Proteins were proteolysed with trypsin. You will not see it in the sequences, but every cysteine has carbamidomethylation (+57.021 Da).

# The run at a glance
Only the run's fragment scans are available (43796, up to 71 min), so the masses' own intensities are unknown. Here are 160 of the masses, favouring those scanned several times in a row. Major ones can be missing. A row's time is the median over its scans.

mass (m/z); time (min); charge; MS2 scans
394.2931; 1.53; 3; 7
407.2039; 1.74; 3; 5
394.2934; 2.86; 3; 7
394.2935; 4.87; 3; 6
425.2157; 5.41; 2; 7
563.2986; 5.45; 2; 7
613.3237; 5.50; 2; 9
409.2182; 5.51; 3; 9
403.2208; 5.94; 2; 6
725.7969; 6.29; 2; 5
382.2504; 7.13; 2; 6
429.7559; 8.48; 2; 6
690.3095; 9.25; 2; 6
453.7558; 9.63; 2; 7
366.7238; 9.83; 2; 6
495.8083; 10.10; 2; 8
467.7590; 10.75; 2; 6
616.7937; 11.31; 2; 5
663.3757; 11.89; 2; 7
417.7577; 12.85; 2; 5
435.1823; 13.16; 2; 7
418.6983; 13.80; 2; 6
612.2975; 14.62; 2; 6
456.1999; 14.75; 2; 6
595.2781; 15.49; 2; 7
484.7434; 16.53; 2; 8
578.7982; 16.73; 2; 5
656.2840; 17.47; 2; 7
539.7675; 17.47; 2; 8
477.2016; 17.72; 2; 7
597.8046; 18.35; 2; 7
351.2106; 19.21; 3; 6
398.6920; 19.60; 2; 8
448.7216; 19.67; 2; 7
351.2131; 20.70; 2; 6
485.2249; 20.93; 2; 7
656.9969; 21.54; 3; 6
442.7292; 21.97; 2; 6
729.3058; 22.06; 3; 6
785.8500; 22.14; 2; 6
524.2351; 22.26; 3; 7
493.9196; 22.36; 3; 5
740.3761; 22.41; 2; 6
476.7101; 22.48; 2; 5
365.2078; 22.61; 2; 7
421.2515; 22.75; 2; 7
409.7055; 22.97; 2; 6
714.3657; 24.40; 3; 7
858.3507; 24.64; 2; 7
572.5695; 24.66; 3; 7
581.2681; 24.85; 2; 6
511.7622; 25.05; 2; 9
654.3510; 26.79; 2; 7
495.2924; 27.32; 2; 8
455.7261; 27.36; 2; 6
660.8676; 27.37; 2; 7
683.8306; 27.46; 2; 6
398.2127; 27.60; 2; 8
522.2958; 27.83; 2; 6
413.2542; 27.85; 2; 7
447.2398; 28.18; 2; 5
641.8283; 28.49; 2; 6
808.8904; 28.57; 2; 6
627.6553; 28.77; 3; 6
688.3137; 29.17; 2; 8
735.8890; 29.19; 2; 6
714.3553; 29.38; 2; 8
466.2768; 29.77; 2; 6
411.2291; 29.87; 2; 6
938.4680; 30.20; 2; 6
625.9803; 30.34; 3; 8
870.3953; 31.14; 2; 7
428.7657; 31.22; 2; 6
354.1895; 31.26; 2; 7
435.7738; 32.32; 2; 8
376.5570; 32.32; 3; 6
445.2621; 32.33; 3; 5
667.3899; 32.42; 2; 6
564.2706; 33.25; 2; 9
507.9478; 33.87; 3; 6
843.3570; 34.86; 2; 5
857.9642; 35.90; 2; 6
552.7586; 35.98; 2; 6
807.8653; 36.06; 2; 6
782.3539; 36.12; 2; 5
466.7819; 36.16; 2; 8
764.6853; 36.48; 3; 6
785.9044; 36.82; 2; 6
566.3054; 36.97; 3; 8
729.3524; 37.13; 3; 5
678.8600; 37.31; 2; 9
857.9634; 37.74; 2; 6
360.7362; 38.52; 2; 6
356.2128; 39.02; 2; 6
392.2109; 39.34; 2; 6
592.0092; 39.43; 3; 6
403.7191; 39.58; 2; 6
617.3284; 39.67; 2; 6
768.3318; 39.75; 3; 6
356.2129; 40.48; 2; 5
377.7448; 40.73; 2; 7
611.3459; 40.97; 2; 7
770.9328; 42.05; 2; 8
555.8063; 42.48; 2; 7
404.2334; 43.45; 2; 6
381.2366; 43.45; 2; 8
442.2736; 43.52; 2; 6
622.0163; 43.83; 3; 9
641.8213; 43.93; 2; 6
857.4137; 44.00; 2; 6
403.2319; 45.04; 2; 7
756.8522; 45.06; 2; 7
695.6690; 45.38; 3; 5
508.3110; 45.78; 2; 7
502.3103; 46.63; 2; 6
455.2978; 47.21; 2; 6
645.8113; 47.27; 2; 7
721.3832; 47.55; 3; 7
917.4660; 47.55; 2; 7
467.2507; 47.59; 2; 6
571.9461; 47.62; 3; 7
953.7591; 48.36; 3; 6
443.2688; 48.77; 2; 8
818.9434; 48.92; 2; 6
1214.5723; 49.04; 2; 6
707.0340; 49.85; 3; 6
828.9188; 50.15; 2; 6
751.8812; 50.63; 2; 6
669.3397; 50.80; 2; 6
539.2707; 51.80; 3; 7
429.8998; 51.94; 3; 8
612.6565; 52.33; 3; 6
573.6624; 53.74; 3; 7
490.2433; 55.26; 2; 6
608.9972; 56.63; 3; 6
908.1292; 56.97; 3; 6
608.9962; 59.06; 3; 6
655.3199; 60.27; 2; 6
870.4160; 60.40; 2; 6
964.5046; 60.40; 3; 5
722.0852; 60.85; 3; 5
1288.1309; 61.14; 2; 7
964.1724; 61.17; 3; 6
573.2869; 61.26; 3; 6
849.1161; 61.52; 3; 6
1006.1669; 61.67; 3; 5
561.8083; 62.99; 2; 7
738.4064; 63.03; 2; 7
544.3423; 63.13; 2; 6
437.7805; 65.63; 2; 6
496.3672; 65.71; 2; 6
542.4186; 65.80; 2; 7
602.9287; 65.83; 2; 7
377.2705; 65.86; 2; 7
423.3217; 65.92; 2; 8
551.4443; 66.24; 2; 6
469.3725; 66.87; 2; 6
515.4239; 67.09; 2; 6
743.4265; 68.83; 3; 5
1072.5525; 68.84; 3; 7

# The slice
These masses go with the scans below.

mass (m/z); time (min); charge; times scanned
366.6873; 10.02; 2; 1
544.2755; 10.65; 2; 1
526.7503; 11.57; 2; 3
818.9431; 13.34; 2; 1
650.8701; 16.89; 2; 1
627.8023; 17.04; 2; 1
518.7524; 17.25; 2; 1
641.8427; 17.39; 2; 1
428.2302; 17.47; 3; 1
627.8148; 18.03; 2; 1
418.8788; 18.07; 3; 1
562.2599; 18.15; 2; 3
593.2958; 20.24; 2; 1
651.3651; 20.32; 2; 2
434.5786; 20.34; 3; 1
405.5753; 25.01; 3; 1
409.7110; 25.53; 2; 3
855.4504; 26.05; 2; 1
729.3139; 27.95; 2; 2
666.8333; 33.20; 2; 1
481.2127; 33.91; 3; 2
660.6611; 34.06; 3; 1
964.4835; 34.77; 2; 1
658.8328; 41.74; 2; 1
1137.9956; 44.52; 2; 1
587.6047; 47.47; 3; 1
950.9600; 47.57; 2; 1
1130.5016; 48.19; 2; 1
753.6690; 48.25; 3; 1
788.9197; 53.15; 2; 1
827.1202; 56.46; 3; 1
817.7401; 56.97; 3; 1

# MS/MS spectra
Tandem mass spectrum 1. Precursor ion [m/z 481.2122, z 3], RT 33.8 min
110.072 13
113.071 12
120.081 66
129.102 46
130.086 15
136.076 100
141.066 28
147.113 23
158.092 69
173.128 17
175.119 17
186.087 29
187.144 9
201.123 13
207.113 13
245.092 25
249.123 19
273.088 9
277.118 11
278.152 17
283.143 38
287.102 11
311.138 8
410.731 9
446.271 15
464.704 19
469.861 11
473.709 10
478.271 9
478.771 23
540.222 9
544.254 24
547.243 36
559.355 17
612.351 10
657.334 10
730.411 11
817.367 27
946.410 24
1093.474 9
Peak assignments: 110.072 (immonium H) | 120.081 (immonium F) | 129.102 (y1-H2O) | 130.086 (y1-NH3) | 136.076 (immonium Y) | 147.113 (y1) | 158.092 (a2) | 186.087 (b2) | 249.123 (int FE-CO) | 277.118 (int FE) | 278.152 (y2) | 283.143 (int YF-CO) | 311.138 (int YF) | 464.704 (y7-H2O++) | 473.709 (y7++) | 540.222 (int ECIH) | 544.254 (y4) | 547.243 (y8++) | 657.334 (y5) | 817.367 (y6) | 946.410 (y7) | 1093.474 (y8)
Assignment: NAYFECIHEMK (prob. 99%)

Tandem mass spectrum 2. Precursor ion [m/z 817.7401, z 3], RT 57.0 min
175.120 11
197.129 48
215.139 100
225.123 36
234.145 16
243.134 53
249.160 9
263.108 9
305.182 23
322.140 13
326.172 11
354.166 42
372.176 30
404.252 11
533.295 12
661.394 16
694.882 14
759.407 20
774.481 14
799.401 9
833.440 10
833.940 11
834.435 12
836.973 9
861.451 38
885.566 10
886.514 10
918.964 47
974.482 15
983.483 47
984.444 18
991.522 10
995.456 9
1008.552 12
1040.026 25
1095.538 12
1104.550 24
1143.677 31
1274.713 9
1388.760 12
Peak assignments: 215.139 (a2) | 225.123 (b2-H2O) | 234.145 (y2) | 243.134 (b2) | 305.182 (y3) | 354.166 (b3-H2O) | 372.176 (b3) | 404.252 (y4) | 533.295 (y5) | 661.394 (y6) | 694.882 (y13++) | 759.407 (y14++) | 774.481 (y7) | 861.451 (y16++) | 918.964 (y17++) | 974.482 (y18-H2O++) | 983.483 (y18++) | 1040.026 (y19++) | 1095.538 (y20-H2O++) | 1104.550 (y20++) | 1143.677 (y11) | 1274.713 (y12) | 1388.760 (y13)
Assignment: EIELEDGFENMGAQLIKEVASK isolated at M+1 (prob. 50%); or EIELEDGFENMGAQIIKEVASK isolated at M+1 (prob. 50%)
The I/L forms fit the peaks equally well.

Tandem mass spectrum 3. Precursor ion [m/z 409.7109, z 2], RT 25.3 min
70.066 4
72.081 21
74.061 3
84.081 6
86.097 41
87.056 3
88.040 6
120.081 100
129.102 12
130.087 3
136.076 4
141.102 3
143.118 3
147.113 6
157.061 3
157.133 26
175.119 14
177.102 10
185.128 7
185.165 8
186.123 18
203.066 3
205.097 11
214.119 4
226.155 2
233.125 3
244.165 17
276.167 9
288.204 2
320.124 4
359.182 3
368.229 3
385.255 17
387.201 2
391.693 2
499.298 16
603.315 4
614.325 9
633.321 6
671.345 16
Peak assignments: 70.066 (immonium P) | 86.097 (immonium L/I) | 87.056 (immonium N) | 88.040 (immonium D) | 120.081 (immonium F) | 175.119 (y1) | 177.102 (a2) | 205.097 (b2) | 288.204 (y2) | 320.124 (b3) | 368.229 (y3-NH3) | 385.255 (y3) | 499.298 (y4) | 614.325 (y5) | 671.345 (y6)
Assignment: FGDNPIR (prob. 99%)

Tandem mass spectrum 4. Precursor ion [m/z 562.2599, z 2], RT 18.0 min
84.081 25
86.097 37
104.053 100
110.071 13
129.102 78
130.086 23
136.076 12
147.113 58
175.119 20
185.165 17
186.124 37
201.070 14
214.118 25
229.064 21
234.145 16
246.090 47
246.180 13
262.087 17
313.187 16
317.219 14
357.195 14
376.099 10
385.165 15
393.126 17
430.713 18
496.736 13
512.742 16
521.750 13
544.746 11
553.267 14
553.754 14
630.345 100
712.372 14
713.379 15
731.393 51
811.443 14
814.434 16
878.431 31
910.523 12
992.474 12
Peak assignments: 84.081 (immonium K-NH3) | 104.053 (immonium M) | 129.102 (y1-H2O) | 130.086 (y1-NH3) | 147.113 (y1) | 229.064 (b2-NH3) | 246.090 (b2) | 246.180 (y2) | 262.087 (int NM[+15.9949]) | 317.219 (y3) | 357.195 (y7-H2O++) | 376.099 (b3-NH3) | 393.126 (b3) | 430.713 (y8-H2O++) | 496.736 (y9++) | 630.345 (y6) | 713.379 (y7-H2O) | 731.393 (y7) | 814.434 (y8-CH4SO) | 878.431 (y8) | 992.474 (y9)
Assignment: MNM[+15.9949]TPSEAVK (prob. 99%)

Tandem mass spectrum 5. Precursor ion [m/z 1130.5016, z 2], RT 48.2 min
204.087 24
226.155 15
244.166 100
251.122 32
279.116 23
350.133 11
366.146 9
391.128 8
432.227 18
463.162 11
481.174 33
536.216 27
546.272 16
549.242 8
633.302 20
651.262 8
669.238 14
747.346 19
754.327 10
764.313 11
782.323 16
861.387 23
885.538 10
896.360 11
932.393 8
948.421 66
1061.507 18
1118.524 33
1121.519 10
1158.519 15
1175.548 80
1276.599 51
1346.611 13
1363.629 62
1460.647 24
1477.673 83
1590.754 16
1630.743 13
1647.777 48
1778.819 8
Peak assignments: 226.155 (y2-H2O) | 244.166 (y2) | 391.128 (int SDMG) | 432.227 (y4) | 546.272 (y5) | 633.302 (y6) | 747.346 (y7) | 861.387 (y8) | 948.421 (y9) | 1061.507 (y10) | 1118.524 (y11) | 1158.519 (y12-NH3) | 1175.548 (y12) | 1276.599 (y13) | 1346.611 (y14-NH3) | 1363.629 (y14)
Assignment: MISDMGMKSTGGLSNNSNGMPK isolated at M+3 (prob. 90%)

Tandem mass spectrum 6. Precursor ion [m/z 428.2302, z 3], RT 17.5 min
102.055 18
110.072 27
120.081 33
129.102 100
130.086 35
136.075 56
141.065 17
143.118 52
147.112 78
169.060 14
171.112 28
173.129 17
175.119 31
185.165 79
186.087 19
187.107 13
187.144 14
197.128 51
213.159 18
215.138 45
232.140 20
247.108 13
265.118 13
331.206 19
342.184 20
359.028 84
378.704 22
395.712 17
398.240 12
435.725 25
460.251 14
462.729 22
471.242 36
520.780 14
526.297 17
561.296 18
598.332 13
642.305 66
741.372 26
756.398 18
Peak assignments: 102.055 (a1) | 110.072 (immonium H) | 129.102 (y1-H2O) | 130.086 (y1-NH3) | 147.112 (y1) | 215.138 (a2) | 378.704 (y7++) | 398.240 (int LVAN) | 435.725 (y8++) | 462.729 (y9-NH3++) | 471.242 (y9++) | 520.780 (y10++) | 598.332 (y5) | 756.398 (y7)
Assignment: ELVANGTSHNIK (prob. 99%)

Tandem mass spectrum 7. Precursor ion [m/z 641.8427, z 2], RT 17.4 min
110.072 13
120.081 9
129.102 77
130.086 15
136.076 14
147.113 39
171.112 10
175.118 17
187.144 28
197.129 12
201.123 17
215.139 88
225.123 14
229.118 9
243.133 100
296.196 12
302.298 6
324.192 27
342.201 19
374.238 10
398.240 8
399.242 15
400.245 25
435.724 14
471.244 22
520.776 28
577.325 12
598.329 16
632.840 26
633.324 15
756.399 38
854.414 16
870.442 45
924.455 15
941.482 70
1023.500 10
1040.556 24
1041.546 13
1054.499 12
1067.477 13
Same neutral mass as scan 6, in a different charge state and at about the same time. The peaks in common include that scan's y1, y5, y7, y8++, y9++ and y10++.
Peak assignments: 110.072 (immonium H) | 129.102 (y1-H2O) | 130.086 (y1-NH3) | 147.113 (y1) | 171.112 (int VA) | 215.139 (a2) | 225.123 (b2-H2O) | 243.133 (b2) | 324.192 (b3-H2O) | 342.201 (b3) | 374.238 (y3) | 398.240 (int LVAN) | 435.724 (y8++) | 471.244 (y9++) | 520.776 (y10++) | 577.325 (y11++) | 598.329 (y5) | 632.840 (precursor-H2O++) | 633.324 (precursor-NH3++) | 756.399 (y7) | 870.442 (y8) | 924.455 (y9-NH3) | 941.482 (y9) | 1023.500 (b10) | 1040.556 (y10)
Assignment: ELVANGTSHNIK (prob. 99%)

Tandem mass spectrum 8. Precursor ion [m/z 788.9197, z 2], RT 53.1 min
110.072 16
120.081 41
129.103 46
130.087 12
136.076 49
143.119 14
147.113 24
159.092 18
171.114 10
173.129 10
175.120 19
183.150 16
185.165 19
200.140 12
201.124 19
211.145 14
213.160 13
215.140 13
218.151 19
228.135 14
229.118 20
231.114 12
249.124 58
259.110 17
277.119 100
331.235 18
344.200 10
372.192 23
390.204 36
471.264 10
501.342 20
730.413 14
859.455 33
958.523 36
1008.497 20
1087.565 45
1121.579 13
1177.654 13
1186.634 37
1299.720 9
Peak assignments: 120.081 (immonium F) | 129.103 (y1-H2O) | 130.087 (y1-NH3) | 143.119 (int GI-CO) | 147.113 (y1) | 171.114 (int GI) | 185.165 (int IV-CO) | 200.140 (y2-H2O) | 201.124 (y2-NH3) | 213.160 (int IV) | 218.151 (y2) | 229.118 (int VE) | 249.124 (a2) | 259.110 (b2-H2O) | 277.119 (b2) | 331.235 (y3) | 372.192 (b3-H2O) | 390.204 (b3) | 471.264 (b4-H2O) | 501.342 (y5) | 730.413 (y7) | 859.455 (y8) | 958.523 (y9) | 1087.565 (y10) | 1186.634 (y11) | 1299.720 (y12)
Assignment: EFIVEVENDGIIAK isolated at M+1 (prob. 99%)

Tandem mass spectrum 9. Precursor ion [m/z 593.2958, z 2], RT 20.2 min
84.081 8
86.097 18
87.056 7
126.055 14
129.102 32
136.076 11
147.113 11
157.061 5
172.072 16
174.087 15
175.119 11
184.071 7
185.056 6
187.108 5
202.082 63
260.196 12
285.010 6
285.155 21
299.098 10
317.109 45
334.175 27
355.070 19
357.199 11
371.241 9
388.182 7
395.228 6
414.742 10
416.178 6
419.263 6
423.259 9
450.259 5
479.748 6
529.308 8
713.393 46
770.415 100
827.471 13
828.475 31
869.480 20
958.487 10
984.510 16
Peak assignments: no assignments
Assignment: unidentified

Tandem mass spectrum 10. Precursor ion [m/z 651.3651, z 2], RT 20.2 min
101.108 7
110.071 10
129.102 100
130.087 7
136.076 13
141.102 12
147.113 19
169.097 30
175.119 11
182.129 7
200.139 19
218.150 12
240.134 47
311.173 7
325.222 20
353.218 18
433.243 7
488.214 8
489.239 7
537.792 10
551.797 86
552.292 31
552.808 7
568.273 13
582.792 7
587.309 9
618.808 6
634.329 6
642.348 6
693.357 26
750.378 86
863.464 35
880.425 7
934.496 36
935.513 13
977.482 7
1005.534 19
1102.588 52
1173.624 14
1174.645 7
Peak assignments: 101.108 (a1) | 129.102 (y1-H2O) | 130.087 (y1-NH3) | 136.076 (immonium Y) | 141.102 (int AP-CO) | 147.113 (y1) | 169.097 (int AP) | 182.129 (b2-H2O) | 200.139 (b2) | 218.150 (y2) | 240.134 (int APA) | 311.173 (int APAA) | 353.218 (int PAAI) | 433.243 (y4) | 551.797 (y11++) | 693.357 (y6) | 750.378 (y7) | 863.464 (y8) | 934.496 (y9) | 1005.534 (y10) | 1102.588 (y11) | 1173.624 (y12)
Assignment: KAPAAIGPYSQAK (prob. 99%)

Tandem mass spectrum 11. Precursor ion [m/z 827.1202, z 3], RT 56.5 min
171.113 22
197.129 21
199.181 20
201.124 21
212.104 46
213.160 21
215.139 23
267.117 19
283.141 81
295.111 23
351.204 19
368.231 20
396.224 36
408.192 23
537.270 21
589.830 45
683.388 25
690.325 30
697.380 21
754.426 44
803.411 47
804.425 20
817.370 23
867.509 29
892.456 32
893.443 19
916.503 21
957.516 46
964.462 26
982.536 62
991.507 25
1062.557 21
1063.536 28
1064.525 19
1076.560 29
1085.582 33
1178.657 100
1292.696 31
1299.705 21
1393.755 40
Peak assignments: 171.113 (b2) | 283.141 (int APN) | 396.224 (int PNAI) | 589.830 (y11++) | 683.388 (y6) | 697.380 (y13++) | 754.426 (y7) | 867.509 (y8) | 957.516 (y17++) | 982.536 (y9) | 1178.657 (y11) | 1292.696 (y12) | 1393.755 (y13)
Assignment: VAPNAIYMLITNPVDIATHVAQK (prob. 90%)

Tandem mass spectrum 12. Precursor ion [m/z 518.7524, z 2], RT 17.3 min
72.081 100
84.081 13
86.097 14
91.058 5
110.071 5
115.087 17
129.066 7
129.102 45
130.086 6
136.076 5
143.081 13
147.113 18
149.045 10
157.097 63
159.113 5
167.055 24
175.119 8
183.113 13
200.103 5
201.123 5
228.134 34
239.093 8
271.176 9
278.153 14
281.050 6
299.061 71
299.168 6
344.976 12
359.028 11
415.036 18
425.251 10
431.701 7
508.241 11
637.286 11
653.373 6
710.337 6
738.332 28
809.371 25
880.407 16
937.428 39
Peak assignments: 72.081 (immonium V) | 84.081 (immonium K-NH3) | 115.087 (int AA-CO) | 129.066 (int GA) | 129.102 (a2) | 130.086 (y1-NH3) | 143.081 (int AA) | 147.113 (y1) | 157.097 (b2) | 200.103 (int GAA) | 228.134 (b3) | 271.176 (a4) | 278.153 (y2) | 299.168 (b4) | 431.701 (y8-H2O++) | 508.241 (y4) | 637.286 (y5) | 738.332 (y6) | 809.371 (y7) | 880.407 (y8) | 937.428 (y9)
Assignment: VGAATETEMK (prob. 99%)

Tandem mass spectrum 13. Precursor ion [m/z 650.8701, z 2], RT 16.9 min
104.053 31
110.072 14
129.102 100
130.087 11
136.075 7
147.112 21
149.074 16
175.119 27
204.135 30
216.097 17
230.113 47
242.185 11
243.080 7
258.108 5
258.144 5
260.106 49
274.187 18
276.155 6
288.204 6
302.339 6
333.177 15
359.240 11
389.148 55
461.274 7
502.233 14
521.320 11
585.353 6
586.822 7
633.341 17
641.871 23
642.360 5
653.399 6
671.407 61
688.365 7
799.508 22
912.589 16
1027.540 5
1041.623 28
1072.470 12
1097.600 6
Peak assignments: 104.053 (immonium M) | 129.102 (y1-H2O) | 130.087 (y1-NH3) | 147.112 (y1) | 204.135 (y2) | 230.113 (int QE-CO) | 242.185 (int LK) | 243.080 (b2-NH3) | 258.108 (int QE) | 258.144 (int KE) | 260.106 (b2) | 333.177 (y3) | 389.148 (b3) | 461.274 (y4) | 502.233 (b4) | 521.320 (y9++) | 585.353 (y10++) | 641.871 (precursor-H2O++) | 642.360 (precursor-NH3++) | 653.399 (y6-H2O) | 671.407 (y6) | 799.508 (y7) | 912.589 (y8) | 1041.623 (y9) | 1097.600 (b9)
Assignment: MQELKPIKEGK (prob. 99%)

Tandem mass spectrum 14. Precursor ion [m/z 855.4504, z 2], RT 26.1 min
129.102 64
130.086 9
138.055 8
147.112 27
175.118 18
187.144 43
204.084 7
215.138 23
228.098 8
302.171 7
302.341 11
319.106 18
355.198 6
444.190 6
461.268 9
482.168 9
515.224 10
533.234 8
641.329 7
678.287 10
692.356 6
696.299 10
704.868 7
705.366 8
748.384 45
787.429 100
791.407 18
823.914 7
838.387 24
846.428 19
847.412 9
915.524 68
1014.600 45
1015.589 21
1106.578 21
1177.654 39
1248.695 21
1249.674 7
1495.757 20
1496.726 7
Peak assignments: 129.102 (y1-H2O) | 130.086 (y1-NH3) | 147.112 (y1) | 187.144 (a2) | 215.138 (b2) | 302.171 (b3) | 319.106 (int SCA) | 444.190 (b4-H2O) | 461.268 (y5) | 482.168 (int SCAY) | 515.224 (b5-H2O) | 533.234 (b5) | 678.287 (b6-H2O) | 696.299 (b6) | 704.868 (y13++) | 705.366 (y13++ M+1) | 748.384 (y14++) | 787.429 (y8) | 915.524 (y9) | 1014.600 (y10) | 1177.654 (y11) | 1248.695 (y12) | 1495.757 (y14)
Assignment: TLSCAYVKPTQSGGIK (prob. 99%)

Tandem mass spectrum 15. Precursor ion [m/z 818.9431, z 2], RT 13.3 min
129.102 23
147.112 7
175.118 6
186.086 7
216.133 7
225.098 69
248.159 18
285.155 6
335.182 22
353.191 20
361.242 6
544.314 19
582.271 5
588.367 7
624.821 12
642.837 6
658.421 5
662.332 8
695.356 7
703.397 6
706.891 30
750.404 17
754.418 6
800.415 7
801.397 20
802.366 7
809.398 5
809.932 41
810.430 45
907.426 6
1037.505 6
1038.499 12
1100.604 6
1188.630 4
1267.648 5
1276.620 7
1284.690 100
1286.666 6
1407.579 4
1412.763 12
Peak assignments: 129.102 (y1-H2O) | 147.112 (y1) | 186.086 (int AN) | 216.133 (int SK) | 225.098 (b2) | 248.159 (y2) | 335.182 (b3-H2O) | 353.191 (b3) | 361.242 (y3) | 582.271 (b12++) | 588.367 (y6) | 642.837 (y13++) | 662.332 (b7-NH3) | 695.356 (b14++) | 706.891 (y14++) | 750.404 (y15++) | 809.932 (precursor-H2O++) | 810.430 (precursor-NH3++) | 1100.604 (y11) | 1267.648 (y13-NH3) | 1276.620 (b13) | 1284.690 (y13) | 1412.763 (y14)
Assignment: HSKPSAANQQGGIITK (prob. 99%)

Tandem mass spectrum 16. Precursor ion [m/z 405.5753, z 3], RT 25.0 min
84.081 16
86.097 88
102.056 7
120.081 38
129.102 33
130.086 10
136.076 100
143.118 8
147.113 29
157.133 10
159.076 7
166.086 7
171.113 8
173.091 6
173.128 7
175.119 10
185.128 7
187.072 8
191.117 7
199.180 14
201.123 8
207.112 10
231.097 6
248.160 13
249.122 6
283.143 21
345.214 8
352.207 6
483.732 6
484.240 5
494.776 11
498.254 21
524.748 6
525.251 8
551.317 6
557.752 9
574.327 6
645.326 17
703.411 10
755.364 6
Peak assignments: 84.081 (immonium K-NH3) | 86.097 (immonium L/I) | 102.056 (immonium E) | 175.119 (y1) | 199.180 (a2) | 352.207 (y6++) | 494.776 (y9++) | 551.317 (y10++) | 703.411 (y6)
Assignment: IIGEVTAEKVR (prob. 90%)

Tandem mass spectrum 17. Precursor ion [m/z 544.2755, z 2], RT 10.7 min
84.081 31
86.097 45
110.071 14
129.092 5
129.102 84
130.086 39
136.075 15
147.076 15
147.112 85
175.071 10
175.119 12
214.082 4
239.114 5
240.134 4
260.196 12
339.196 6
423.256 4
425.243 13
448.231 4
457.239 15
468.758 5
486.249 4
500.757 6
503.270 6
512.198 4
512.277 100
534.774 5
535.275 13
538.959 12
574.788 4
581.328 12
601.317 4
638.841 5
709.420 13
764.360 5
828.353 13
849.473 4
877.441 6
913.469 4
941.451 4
Peak assignments: 84.081 (immonium K-NH3) | 86.097 (immonium L/I) | 129.102 (y1-H2O) | 130.086 (y1-NH3) | 136.075 (immonium Y) | 147.076 (a2) | 147.112 (y1) | 175.071 (b2) | 214.082 (b3-H2O) | 260.196 (y2) | 423.256 (y3) | 425.243 (y8-CH4SO++) | 448.231 (y8-H2O++) | 457.239 (y8++) | 468.758 (y9-CH4SO++) | 500.757 (y9++) | 512.277 (precursor-CH4SO++) | 535.275 (precursor-H2O++) | 581.328 (y5) | 709.420 (y6) | 764.360 (b8-CH4SO) | 828.353 (b8) | 877.441 (b9-CH4SO) | 913.469 (y8)
Assignment: SSGM[+15.9949]KGTYIK (prob. 95%)

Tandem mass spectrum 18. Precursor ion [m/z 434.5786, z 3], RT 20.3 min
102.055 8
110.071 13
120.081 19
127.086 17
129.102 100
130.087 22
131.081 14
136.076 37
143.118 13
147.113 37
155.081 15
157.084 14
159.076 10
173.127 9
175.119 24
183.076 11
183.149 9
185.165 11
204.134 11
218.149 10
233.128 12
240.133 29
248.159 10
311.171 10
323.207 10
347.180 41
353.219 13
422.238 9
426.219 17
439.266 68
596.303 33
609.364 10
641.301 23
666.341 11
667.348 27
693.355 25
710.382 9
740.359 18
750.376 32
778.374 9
Same neutral mass as scan 10, at another charge and at about the same time. Recurring here: that scan's y1, y2, y6 and y7.
Peak assignments: 129.102 (y1-H2O) | 130.087 (y1-NH3) | 136.076 (immonium Y) | 147.113 (y1) | 218.149 (y2) | 240.133 (int APA) | 311.171 (int APAA) | 347.180 (y6++) | 353.219 (int PAAI) | 422.238 (b5-NH3) | 439.266 (b5) | 596.303 (y5) | 693.355 (y6) | 750.376 (y7)
Assignment: KAPAAIGPYSQAK (prob. 99%)

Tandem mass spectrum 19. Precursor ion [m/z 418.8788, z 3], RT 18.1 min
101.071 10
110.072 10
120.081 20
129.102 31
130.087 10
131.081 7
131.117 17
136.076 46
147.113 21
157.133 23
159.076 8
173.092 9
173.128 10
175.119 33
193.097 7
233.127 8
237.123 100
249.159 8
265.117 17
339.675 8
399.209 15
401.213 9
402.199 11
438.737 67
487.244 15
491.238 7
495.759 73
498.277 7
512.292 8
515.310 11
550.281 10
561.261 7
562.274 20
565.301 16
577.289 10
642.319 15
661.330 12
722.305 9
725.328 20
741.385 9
Peak assignments: 136.076 (immonium Y) | 175.119 (y1) | 237.123 (a2) | 265.117 (b2) | 438.737 (y7++) | 487.244 (y8-NH3++) | 495.759 (y8++) | 498.277 (y4-NH3) | 515.310 (y4) | 577.289 (y9++) | 722.305 (b6-H2O)
Assignment: TYNPYTPSRR (prob. 99%)

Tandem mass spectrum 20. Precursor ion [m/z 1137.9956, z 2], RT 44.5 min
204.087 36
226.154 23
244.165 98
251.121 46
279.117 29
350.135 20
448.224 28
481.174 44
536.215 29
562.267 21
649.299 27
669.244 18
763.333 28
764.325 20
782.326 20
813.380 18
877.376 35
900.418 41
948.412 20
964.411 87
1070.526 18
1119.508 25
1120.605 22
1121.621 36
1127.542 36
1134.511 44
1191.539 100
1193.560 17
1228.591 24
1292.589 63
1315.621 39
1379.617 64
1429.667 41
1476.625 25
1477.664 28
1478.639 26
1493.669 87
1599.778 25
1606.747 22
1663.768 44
Peak assignments: 226.154 (y2-H2O) | 244.165 (y2) | 448.224 (y4) | 562.267 (y5) | 649.299 (y6) | 763.333 (y7) | 813.380 (y8-CH4SO) | 877.376 (y8) | 900.418 (y9-CH4SO) | 964.411 (y9) | 1070.526 (y11-CH4SO) | 1127.542 (y12-CH4SO) | 1134.511 (y11) | 1191.539 (y12) | 1228.591 (y13-CH4SO) | 1292.589 (y13) | 1315.621 (y14-CH4SO) | 1379.617 (y14) | 1493.669 (b15-NH3)
Assignment: MISDMGMKSTGGLSNNSNGM[+15.9949]PK isolated at M+2 (prob. 90%)

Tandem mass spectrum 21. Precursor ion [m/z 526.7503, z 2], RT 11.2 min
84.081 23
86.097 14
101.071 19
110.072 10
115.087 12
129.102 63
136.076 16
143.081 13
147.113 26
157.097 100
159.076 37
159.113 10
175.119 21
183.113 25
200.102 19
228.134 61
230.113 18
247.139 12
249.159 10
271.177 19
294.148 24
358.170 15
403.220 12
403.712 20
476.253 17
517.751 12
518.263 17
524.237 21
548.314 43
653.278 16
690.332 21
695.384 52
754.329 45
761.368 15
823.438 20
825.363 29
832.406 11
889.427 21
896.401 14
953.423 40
Compared with scan 12, this peptide measures about 16.00 Da heavier. Shared peaks include that scan's b2, b3 and y1. Shifted by that mass: that scan's y2 to 294.148, y4 to 524.237, y5 to 653.278, y6 to 754.329, y7 to 825.363.
Peak assignments: 84.081 (immonium K-NH3) | 115.087 (int AA-CO) | 129.102 (a2) | 143.081 (int AA) | 147.113 (y1) | 157.097 (b2) | 200.102 (int GAA) | 228.134 (b3) | 294.148 (y2) | 524.237 (y4) | 653.278 (y5) | 690.332 (y6-CH4SO) | 754.329 (y6) | 761.368 (y7-CH4SO) | 825.363 (y7) | 832.406 (y8-CH4SO) | 889.427 (y9-CH4SO) | 896.401 (y8) | 953.423 (y9)
Assignment: VGAATETEM[+15.9949]K (prob. 99%)

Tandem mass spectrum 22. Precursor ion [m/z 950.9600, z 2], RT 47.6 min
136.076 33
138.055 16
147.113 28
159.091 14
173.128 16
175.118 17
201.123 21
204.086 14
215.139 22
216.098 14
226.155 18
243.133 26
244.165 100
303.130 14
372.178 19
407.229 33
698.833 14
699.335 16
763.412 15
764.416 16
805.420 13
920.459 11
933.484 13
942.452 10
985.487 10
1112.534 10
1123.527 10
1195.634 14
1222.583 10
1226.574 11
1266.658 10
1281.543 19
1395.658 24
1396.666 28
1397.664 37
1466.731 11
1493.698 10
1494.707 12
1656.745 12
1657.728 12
Peak assignments: no assignments
Assignment: unknown

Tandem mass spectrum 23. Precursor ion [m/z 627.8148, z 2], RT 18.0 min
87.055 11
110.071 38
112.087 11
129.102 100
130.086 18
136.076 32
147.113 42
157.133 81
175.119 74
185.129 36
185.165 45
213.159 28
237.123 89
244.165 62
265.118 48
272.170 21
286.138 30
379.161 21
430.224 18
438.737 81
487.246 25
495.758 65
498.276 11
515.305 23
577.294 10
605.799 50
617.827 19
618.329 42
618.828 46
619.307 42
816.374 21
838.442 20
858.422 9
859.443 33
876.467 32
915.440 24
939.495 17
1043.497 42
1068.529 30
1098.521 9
The same neutral mass as scan 19, at another charge and at about the same time. The peaks in common include that scan's b2, y1, y4, y7++, y8++ and y9++.
Peak assignments: 87.055 (immonium N) | 112.087 (immonium R-NH3) | 136.076 (immonium Y) | 175.119 (y1) | 237.123 (a2) | 265.118 (b2) | 286.138 (int TPS) | 379.161 (b3) | 430.224 (y7-NH3++) | 438.737 (y7++) | 487.246 (y8-NH3++) | 495.758 (y8++) | 498.276 (y4-NH3) | 515.305 (y4) | 577.294 (y9++) | 619.307 (precursor-NH3++) | 859.443 (y7-NH3) | 876.467 (y7)
Assignment: TYNPYTPSRR (prob. 99%)

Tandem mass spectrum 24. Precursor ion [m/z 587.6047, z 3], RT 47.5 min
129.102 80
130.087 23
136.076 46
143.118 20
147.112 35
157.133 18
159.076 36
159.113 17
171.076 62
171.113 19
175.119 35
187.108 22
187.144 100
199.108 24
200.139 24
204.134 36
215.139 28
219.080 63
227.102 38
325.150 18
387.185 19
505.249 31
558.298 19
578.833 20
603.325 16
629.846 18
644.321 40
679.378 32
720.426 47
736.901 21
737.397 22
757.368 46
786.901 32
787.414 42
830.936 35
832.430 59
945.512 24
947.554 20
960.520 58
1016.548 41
Peak assignments: 129.102 (y1-H2O) | 130.087 (y1-NH3) | 147.112 (y1) | 187.108 (y2-NH3) | 204.134 (y2) | 219.080 (a2) | 505.249 (y12+++) | 644.321 (y10++) | 757.368 (y12++)
Assignment: DMPEFFQQEKFEGK isolated at M+1 (prob. 90%)

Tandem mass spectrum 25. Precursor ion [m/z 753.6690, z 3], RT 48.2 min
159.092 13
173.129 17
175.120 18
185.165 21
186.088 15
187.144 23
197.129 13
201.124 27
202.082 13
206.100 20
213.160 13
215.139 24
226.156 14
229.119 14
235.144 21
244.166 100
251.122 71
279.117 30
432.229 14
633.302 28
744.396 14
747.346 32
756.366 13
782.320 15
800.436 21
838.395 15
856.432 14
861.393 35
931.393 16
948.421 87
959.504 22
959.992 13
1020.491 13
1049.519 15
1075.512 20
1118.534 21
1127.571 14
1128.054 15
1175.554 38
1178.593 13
Peak assignments: 226.156 (y2-H2O) | 244.166 (y2) | 432.229 (y4) | 633.302 (y6) | 747.346 (y7) | 861.393 (y8) | 931.393 (y9-NH3) | 948.421 (y9) | 1118.534 (y11) | 1175.554 (y12)
Assignment: MISDMGMKSTGGLSNNSNGMPK isolated at M+2 (prob. 90%)

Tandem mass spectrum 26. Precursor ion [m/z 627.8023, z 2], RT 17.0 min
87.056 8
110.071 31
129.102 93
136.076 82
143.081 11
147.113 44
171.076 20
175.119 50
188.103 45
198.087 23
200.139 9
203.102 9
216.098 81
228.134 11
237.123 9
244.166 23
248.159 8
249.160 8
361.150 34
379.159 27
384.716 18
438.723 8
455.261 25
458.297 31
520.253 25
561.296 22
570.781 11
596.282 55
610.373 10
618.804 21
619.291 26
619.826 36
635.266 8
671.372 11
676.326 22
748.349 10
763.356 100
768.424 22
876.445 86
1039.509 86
Peak assignments: 87.056 (a1) | 129.102 (y1-H2O) | 136.076 (immonium Y) | 147.113 (y1) | 188.103 (a2) | 198.087 (b2-H2O) | 216.098 (b2) | 361.150 (b3-H2O) | 379.159 (b3) | 438.723 (y7++) | 520.253 (y8++) | 561.296 (y4) | 570.781 (y9++) | 618.804 (precursor-H2O++) | 619.291 (precursor-NH3++) | 676.326 (y5) | 763.356 (y6) | 876.445 (y7) | 1039.509 (y8)
Assignment: NTYLSDEERK (prob. 99%)

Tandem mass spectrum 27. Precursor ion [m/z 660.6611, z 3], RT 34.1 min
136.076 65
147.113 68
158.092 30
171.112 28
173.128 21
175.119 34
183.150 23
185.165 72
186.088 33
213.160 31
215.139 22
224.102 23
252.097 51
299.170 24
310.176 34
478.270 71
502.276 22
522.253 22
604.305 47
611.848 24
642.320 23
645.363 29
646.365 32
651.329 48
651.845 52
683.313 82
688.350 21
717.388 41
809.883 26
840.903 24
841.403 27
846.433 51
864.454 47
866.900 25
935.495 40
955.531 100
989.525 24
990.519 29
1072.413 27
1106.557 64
Peak assignments: 147.113 (y1) | 158.092 (a2) | 186.088 (b2) | 299.170 (b3) | 683.313 (y14++) | 840.903 (y17++) | 841.403 (b8-NH3)
Assignment: NALTTLPM[+15.9949]GGGKGGSDFDPK isolated at M+1 (prob. 20%); or IVSWWM[+15.9949]TGRSRAAEGTR (prob. 10%); or NALTTLPMGGGKGGSDFDP[+15.9949]K isolated at M+1 (prob. 5%)

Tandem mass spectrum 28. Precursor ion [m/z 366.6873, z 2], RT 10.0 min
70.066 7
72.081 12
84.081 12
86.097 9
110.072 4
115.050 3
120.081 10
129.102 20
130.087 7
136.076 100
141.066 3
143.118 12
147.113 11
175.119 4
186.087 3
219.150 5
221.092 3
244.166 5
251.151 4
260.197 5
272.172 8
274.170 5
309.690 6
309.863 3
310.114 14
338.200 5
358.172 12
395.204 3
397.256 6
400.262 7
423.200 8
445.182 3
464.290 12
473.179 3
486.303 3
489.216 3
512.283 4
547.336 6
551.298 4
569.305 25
Peak assignments: 70.066 (immonium P) | 84.081 (immonium K-NH3) | 129.102 (y1-H2O) | 130.087 (y1-NH3) | 136.076 (immonium Y) | 147.113 (y1) | 221.092 (b2) | 244.166 (y2) | 358.172 (precursor-NH3++) | 512.283 (y5) | 569.305 (y6)
Assignment: YGPGNPK (prob. 90%)

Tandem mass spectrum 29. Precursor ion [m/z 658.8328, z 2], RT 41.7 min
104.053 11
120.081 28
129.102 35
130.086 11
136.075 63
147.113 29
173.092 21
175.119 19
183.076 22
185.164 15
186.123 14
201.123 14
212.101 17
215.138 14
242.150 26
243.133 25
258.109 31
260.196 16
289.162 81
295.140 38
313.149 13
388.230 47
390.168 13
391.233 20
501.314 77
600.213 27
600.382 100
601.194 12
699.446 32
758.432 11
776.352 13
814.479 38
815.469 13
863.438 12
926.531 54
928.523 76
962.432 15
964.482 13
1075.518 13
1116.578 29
Peak assignments: 104.053 (immonium M) | 173.092 (a2) | 175.119 (y1) | 183.076 (b2-H2O) | 258.109 (b3) | 289.162 (y3) | 388.230 (y4) | 501.314 (y5) | 600.213 (b6-H2O) | 600.382 (y6) | 601.194 (b6-NH3) | 699.446 (y7) | 814.479 (y8) | 928.523 (y9) | 1116.578 (y11)
Assignment: EAGMNDVVLVGGR (prob. 99%)

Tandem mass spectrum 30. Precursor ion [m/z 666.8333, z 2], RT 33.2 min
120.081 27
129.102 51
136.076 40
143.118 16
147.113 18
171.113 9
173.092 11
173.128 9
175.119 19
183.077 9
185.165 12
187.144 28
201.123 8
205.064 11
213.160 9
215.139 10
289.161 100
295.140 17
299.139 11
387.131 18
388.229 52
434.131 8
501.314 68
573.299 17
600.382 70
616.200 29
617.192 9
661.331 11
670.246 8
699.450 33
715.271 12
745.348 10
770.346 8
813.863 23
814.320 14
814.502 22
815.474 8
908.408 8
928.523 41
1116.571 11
Relative to scan 29, the neutral mass is about 16.00 Da heavier. The peaks in common include that scan's y1, y3, y4, y5, y6, y7 and y9.
Peak assignments: 173.092 (a2) | 175.119 (y1) | 183.077 (b2-H2O) | 185.165 (int VL-CO) | 205.064 (int GM[+15.9949]) | 213.160 (int VL) | 289.161 (y3) | 387.131 (b4-H2O) | 388.229 (y4) | 434.131 (int GM[+15.9949]ND) | 501.314 (y5) | 600.382 (y6) | 616.200 (b6-H2O) | 617.192 (b6-NH3) | 699.450 (y7) | 715.271 (b7-H2O) | 928.523 (y9)
Assignment: EAGM[+15.9949]NDVVLVGGR (prob. 99%)

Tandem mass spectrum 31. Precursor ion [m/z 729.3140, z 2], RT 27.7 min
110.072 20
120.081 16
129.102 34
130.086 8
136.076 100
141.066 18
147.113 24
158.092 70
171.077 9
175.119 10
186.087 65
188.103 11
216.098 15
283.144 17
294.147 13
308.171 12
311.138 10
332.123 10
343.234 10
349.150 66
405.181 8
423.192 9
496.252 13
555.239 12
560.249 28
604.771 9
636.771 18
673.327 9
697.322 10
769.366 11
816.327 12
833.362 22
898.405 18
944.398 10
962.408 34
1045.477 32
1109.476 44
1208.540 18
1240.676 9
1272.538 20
Compared with scan 1, the neutral mass is about 16.00 Da heavier. The peaks in common include scan 1's b2 and y1. Shifted by that mass: scan 1's y2 to 294.147, y4 to 560.249, y5 to 673.327, y6 to 833.362, y7 to 962.408.
Peak assignments: 110.072 (immonium H) | 120.081 (immonium F) | 129.102 (y1-H2O) | 130.086 (y1-NH3) | 136.076 (immonium Y) | 147.113 (y1) | 158.092 (a2) | 186.087 (b2) | 283.144 (int YF-CO) | 294.147 (y2) | 311.138 (int YF) | 332.123 (b3-NH3) | 349.150 (b3) | 405.181 (y3-H2O) | 423.192 (y3) | 496.252 (y4-CH4SO) | 555.239 (y8++) | 560.249 (y4) | 604.771 (y9-CH4SO++) | 636.771 (y9++) | 673.327 (y5) | 769.366 (y6-CH4SO) | 833.362 (y6) | 898.405 (y7-CH4SO) | 944.398 (y7-H2O) | 962.408 (y7) | 1045.477 (y8-CH4SO) | 1109.476 (y8) | 1208.540 (y9-CH4SO) | 1272.538 (y9)
Assignment: NAYFECIHEM[+15.9949]K (prob. 99%)

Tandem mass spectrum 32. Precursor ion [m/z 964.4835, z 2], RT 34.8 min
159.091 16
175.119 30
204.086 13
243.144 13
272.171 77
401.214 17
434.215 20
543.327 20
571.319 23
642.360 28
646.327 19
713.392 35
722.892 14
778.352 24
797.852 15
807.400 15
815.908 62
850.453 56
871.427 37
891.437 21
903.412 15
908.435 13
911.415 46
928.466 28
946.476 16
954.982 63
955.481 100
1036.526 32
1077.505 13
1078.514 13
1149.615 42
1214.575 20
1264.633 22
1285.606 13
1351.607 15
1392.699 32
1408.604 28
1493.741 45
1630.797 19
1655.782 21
Peak assignments: 159.091 (immonium W) | 175.119 (y1) | 272.171 (y2) | 401.214 (y3) | 434.215 (b4) | 571.319 (y5) | 642.360 (y6) | 713.392 (y7) | 778.352 (b7) | 807.400 (y14-NH3++) | 815.908 (y14++) | 850.453 (y8) | 871.427 (y15-NH3++) | 891.437 (b8) | 928.466 (y16++) | 954.982 (precursor-H2O++) | 955.481 (precursor-NH3++) | 1036.526 (y9) | 1077.505 (b9) | 1078.514 (b9 M+1) | 1149.615 (y10) | 1214.575 (b10) | 1264.633 (y11) | 1285.606 (b11) | 1392.699 (y12) | 1493.741 (y13) | 1630.797 (y14) | 1655.782 (b15)
Assignment: APQHTQDLWHAAGIEPR isolated at M+1 (prob. 99%)

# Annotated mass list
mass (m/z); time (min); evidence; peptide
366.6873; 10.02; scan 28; YGPGNPK
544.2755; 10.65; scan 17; SSGM[+15.9949]KGTYIK
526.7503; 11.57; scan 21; VGAATETEM[+15.9949]K
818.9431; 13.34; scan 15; HSKPSAANQQGGIITK
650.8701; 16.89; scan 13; MQELKPIKEGK
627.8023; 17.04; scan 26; NTYLSDEERK
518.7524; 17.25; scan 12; VGAATETEMK
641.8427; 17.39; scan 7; ELVANGTSHNIK
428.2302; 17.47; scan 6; ELVANGTSHNIK
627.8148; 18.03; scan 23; TYNPYTPSRR
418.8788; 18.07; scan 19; TYNPYTPSRR
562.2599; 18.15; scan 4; MNM[+15.9949]TPSEAVK
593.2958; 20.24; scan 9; unlabelled
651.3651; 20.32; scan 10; KAPAAIGPYSQAK
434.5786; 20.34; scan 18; KAPAAIGPYSQAK
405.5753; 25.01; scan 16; IIGEVTAEKVR
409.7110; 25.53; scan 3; FGDNPIR
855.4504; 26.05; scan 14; TLSCAYVKPTQSGGIK
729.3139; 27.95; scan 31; NAYFECIHEM[+15.9949]K
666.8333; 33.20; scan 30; EAGM[+15.9949]NDVVLVGGR
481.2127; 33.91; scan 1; NAYFECIHEMK
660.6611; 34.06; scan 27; NALTTLPM[+15.9949]GGGKGGSDFDPK isolated at M+1 (only a guess)
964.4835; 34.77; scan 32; APQHTQDLWHAAGIEPR isolated at M+1
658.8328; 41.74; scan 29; EAGMNDVVLVGGR
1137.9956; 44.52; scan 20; MISDMGMKSTGGLSNNSNGM[+15.9949]PK isolated at M+2
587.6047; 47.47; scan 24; DMPEFFQQEKFEGK isolated at M+1
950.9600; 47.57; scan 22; unlabelled
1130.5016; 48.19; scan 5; MISDMGMKSTGGLSNNSNGMPK isolated at M+3
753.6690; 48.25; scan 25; MISDMGMKSTGGLSNNSNGMPK isolated at M+2
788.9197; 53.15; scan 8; EFIVEVENDGIIAK isolated at M+1
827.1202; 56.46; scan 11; VAPNAIYMLITNPVDIATHVAQK
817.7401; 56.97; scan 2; EIELEDGFENMGAQLIKEVASK isolated at M+1 (I or L uncertain)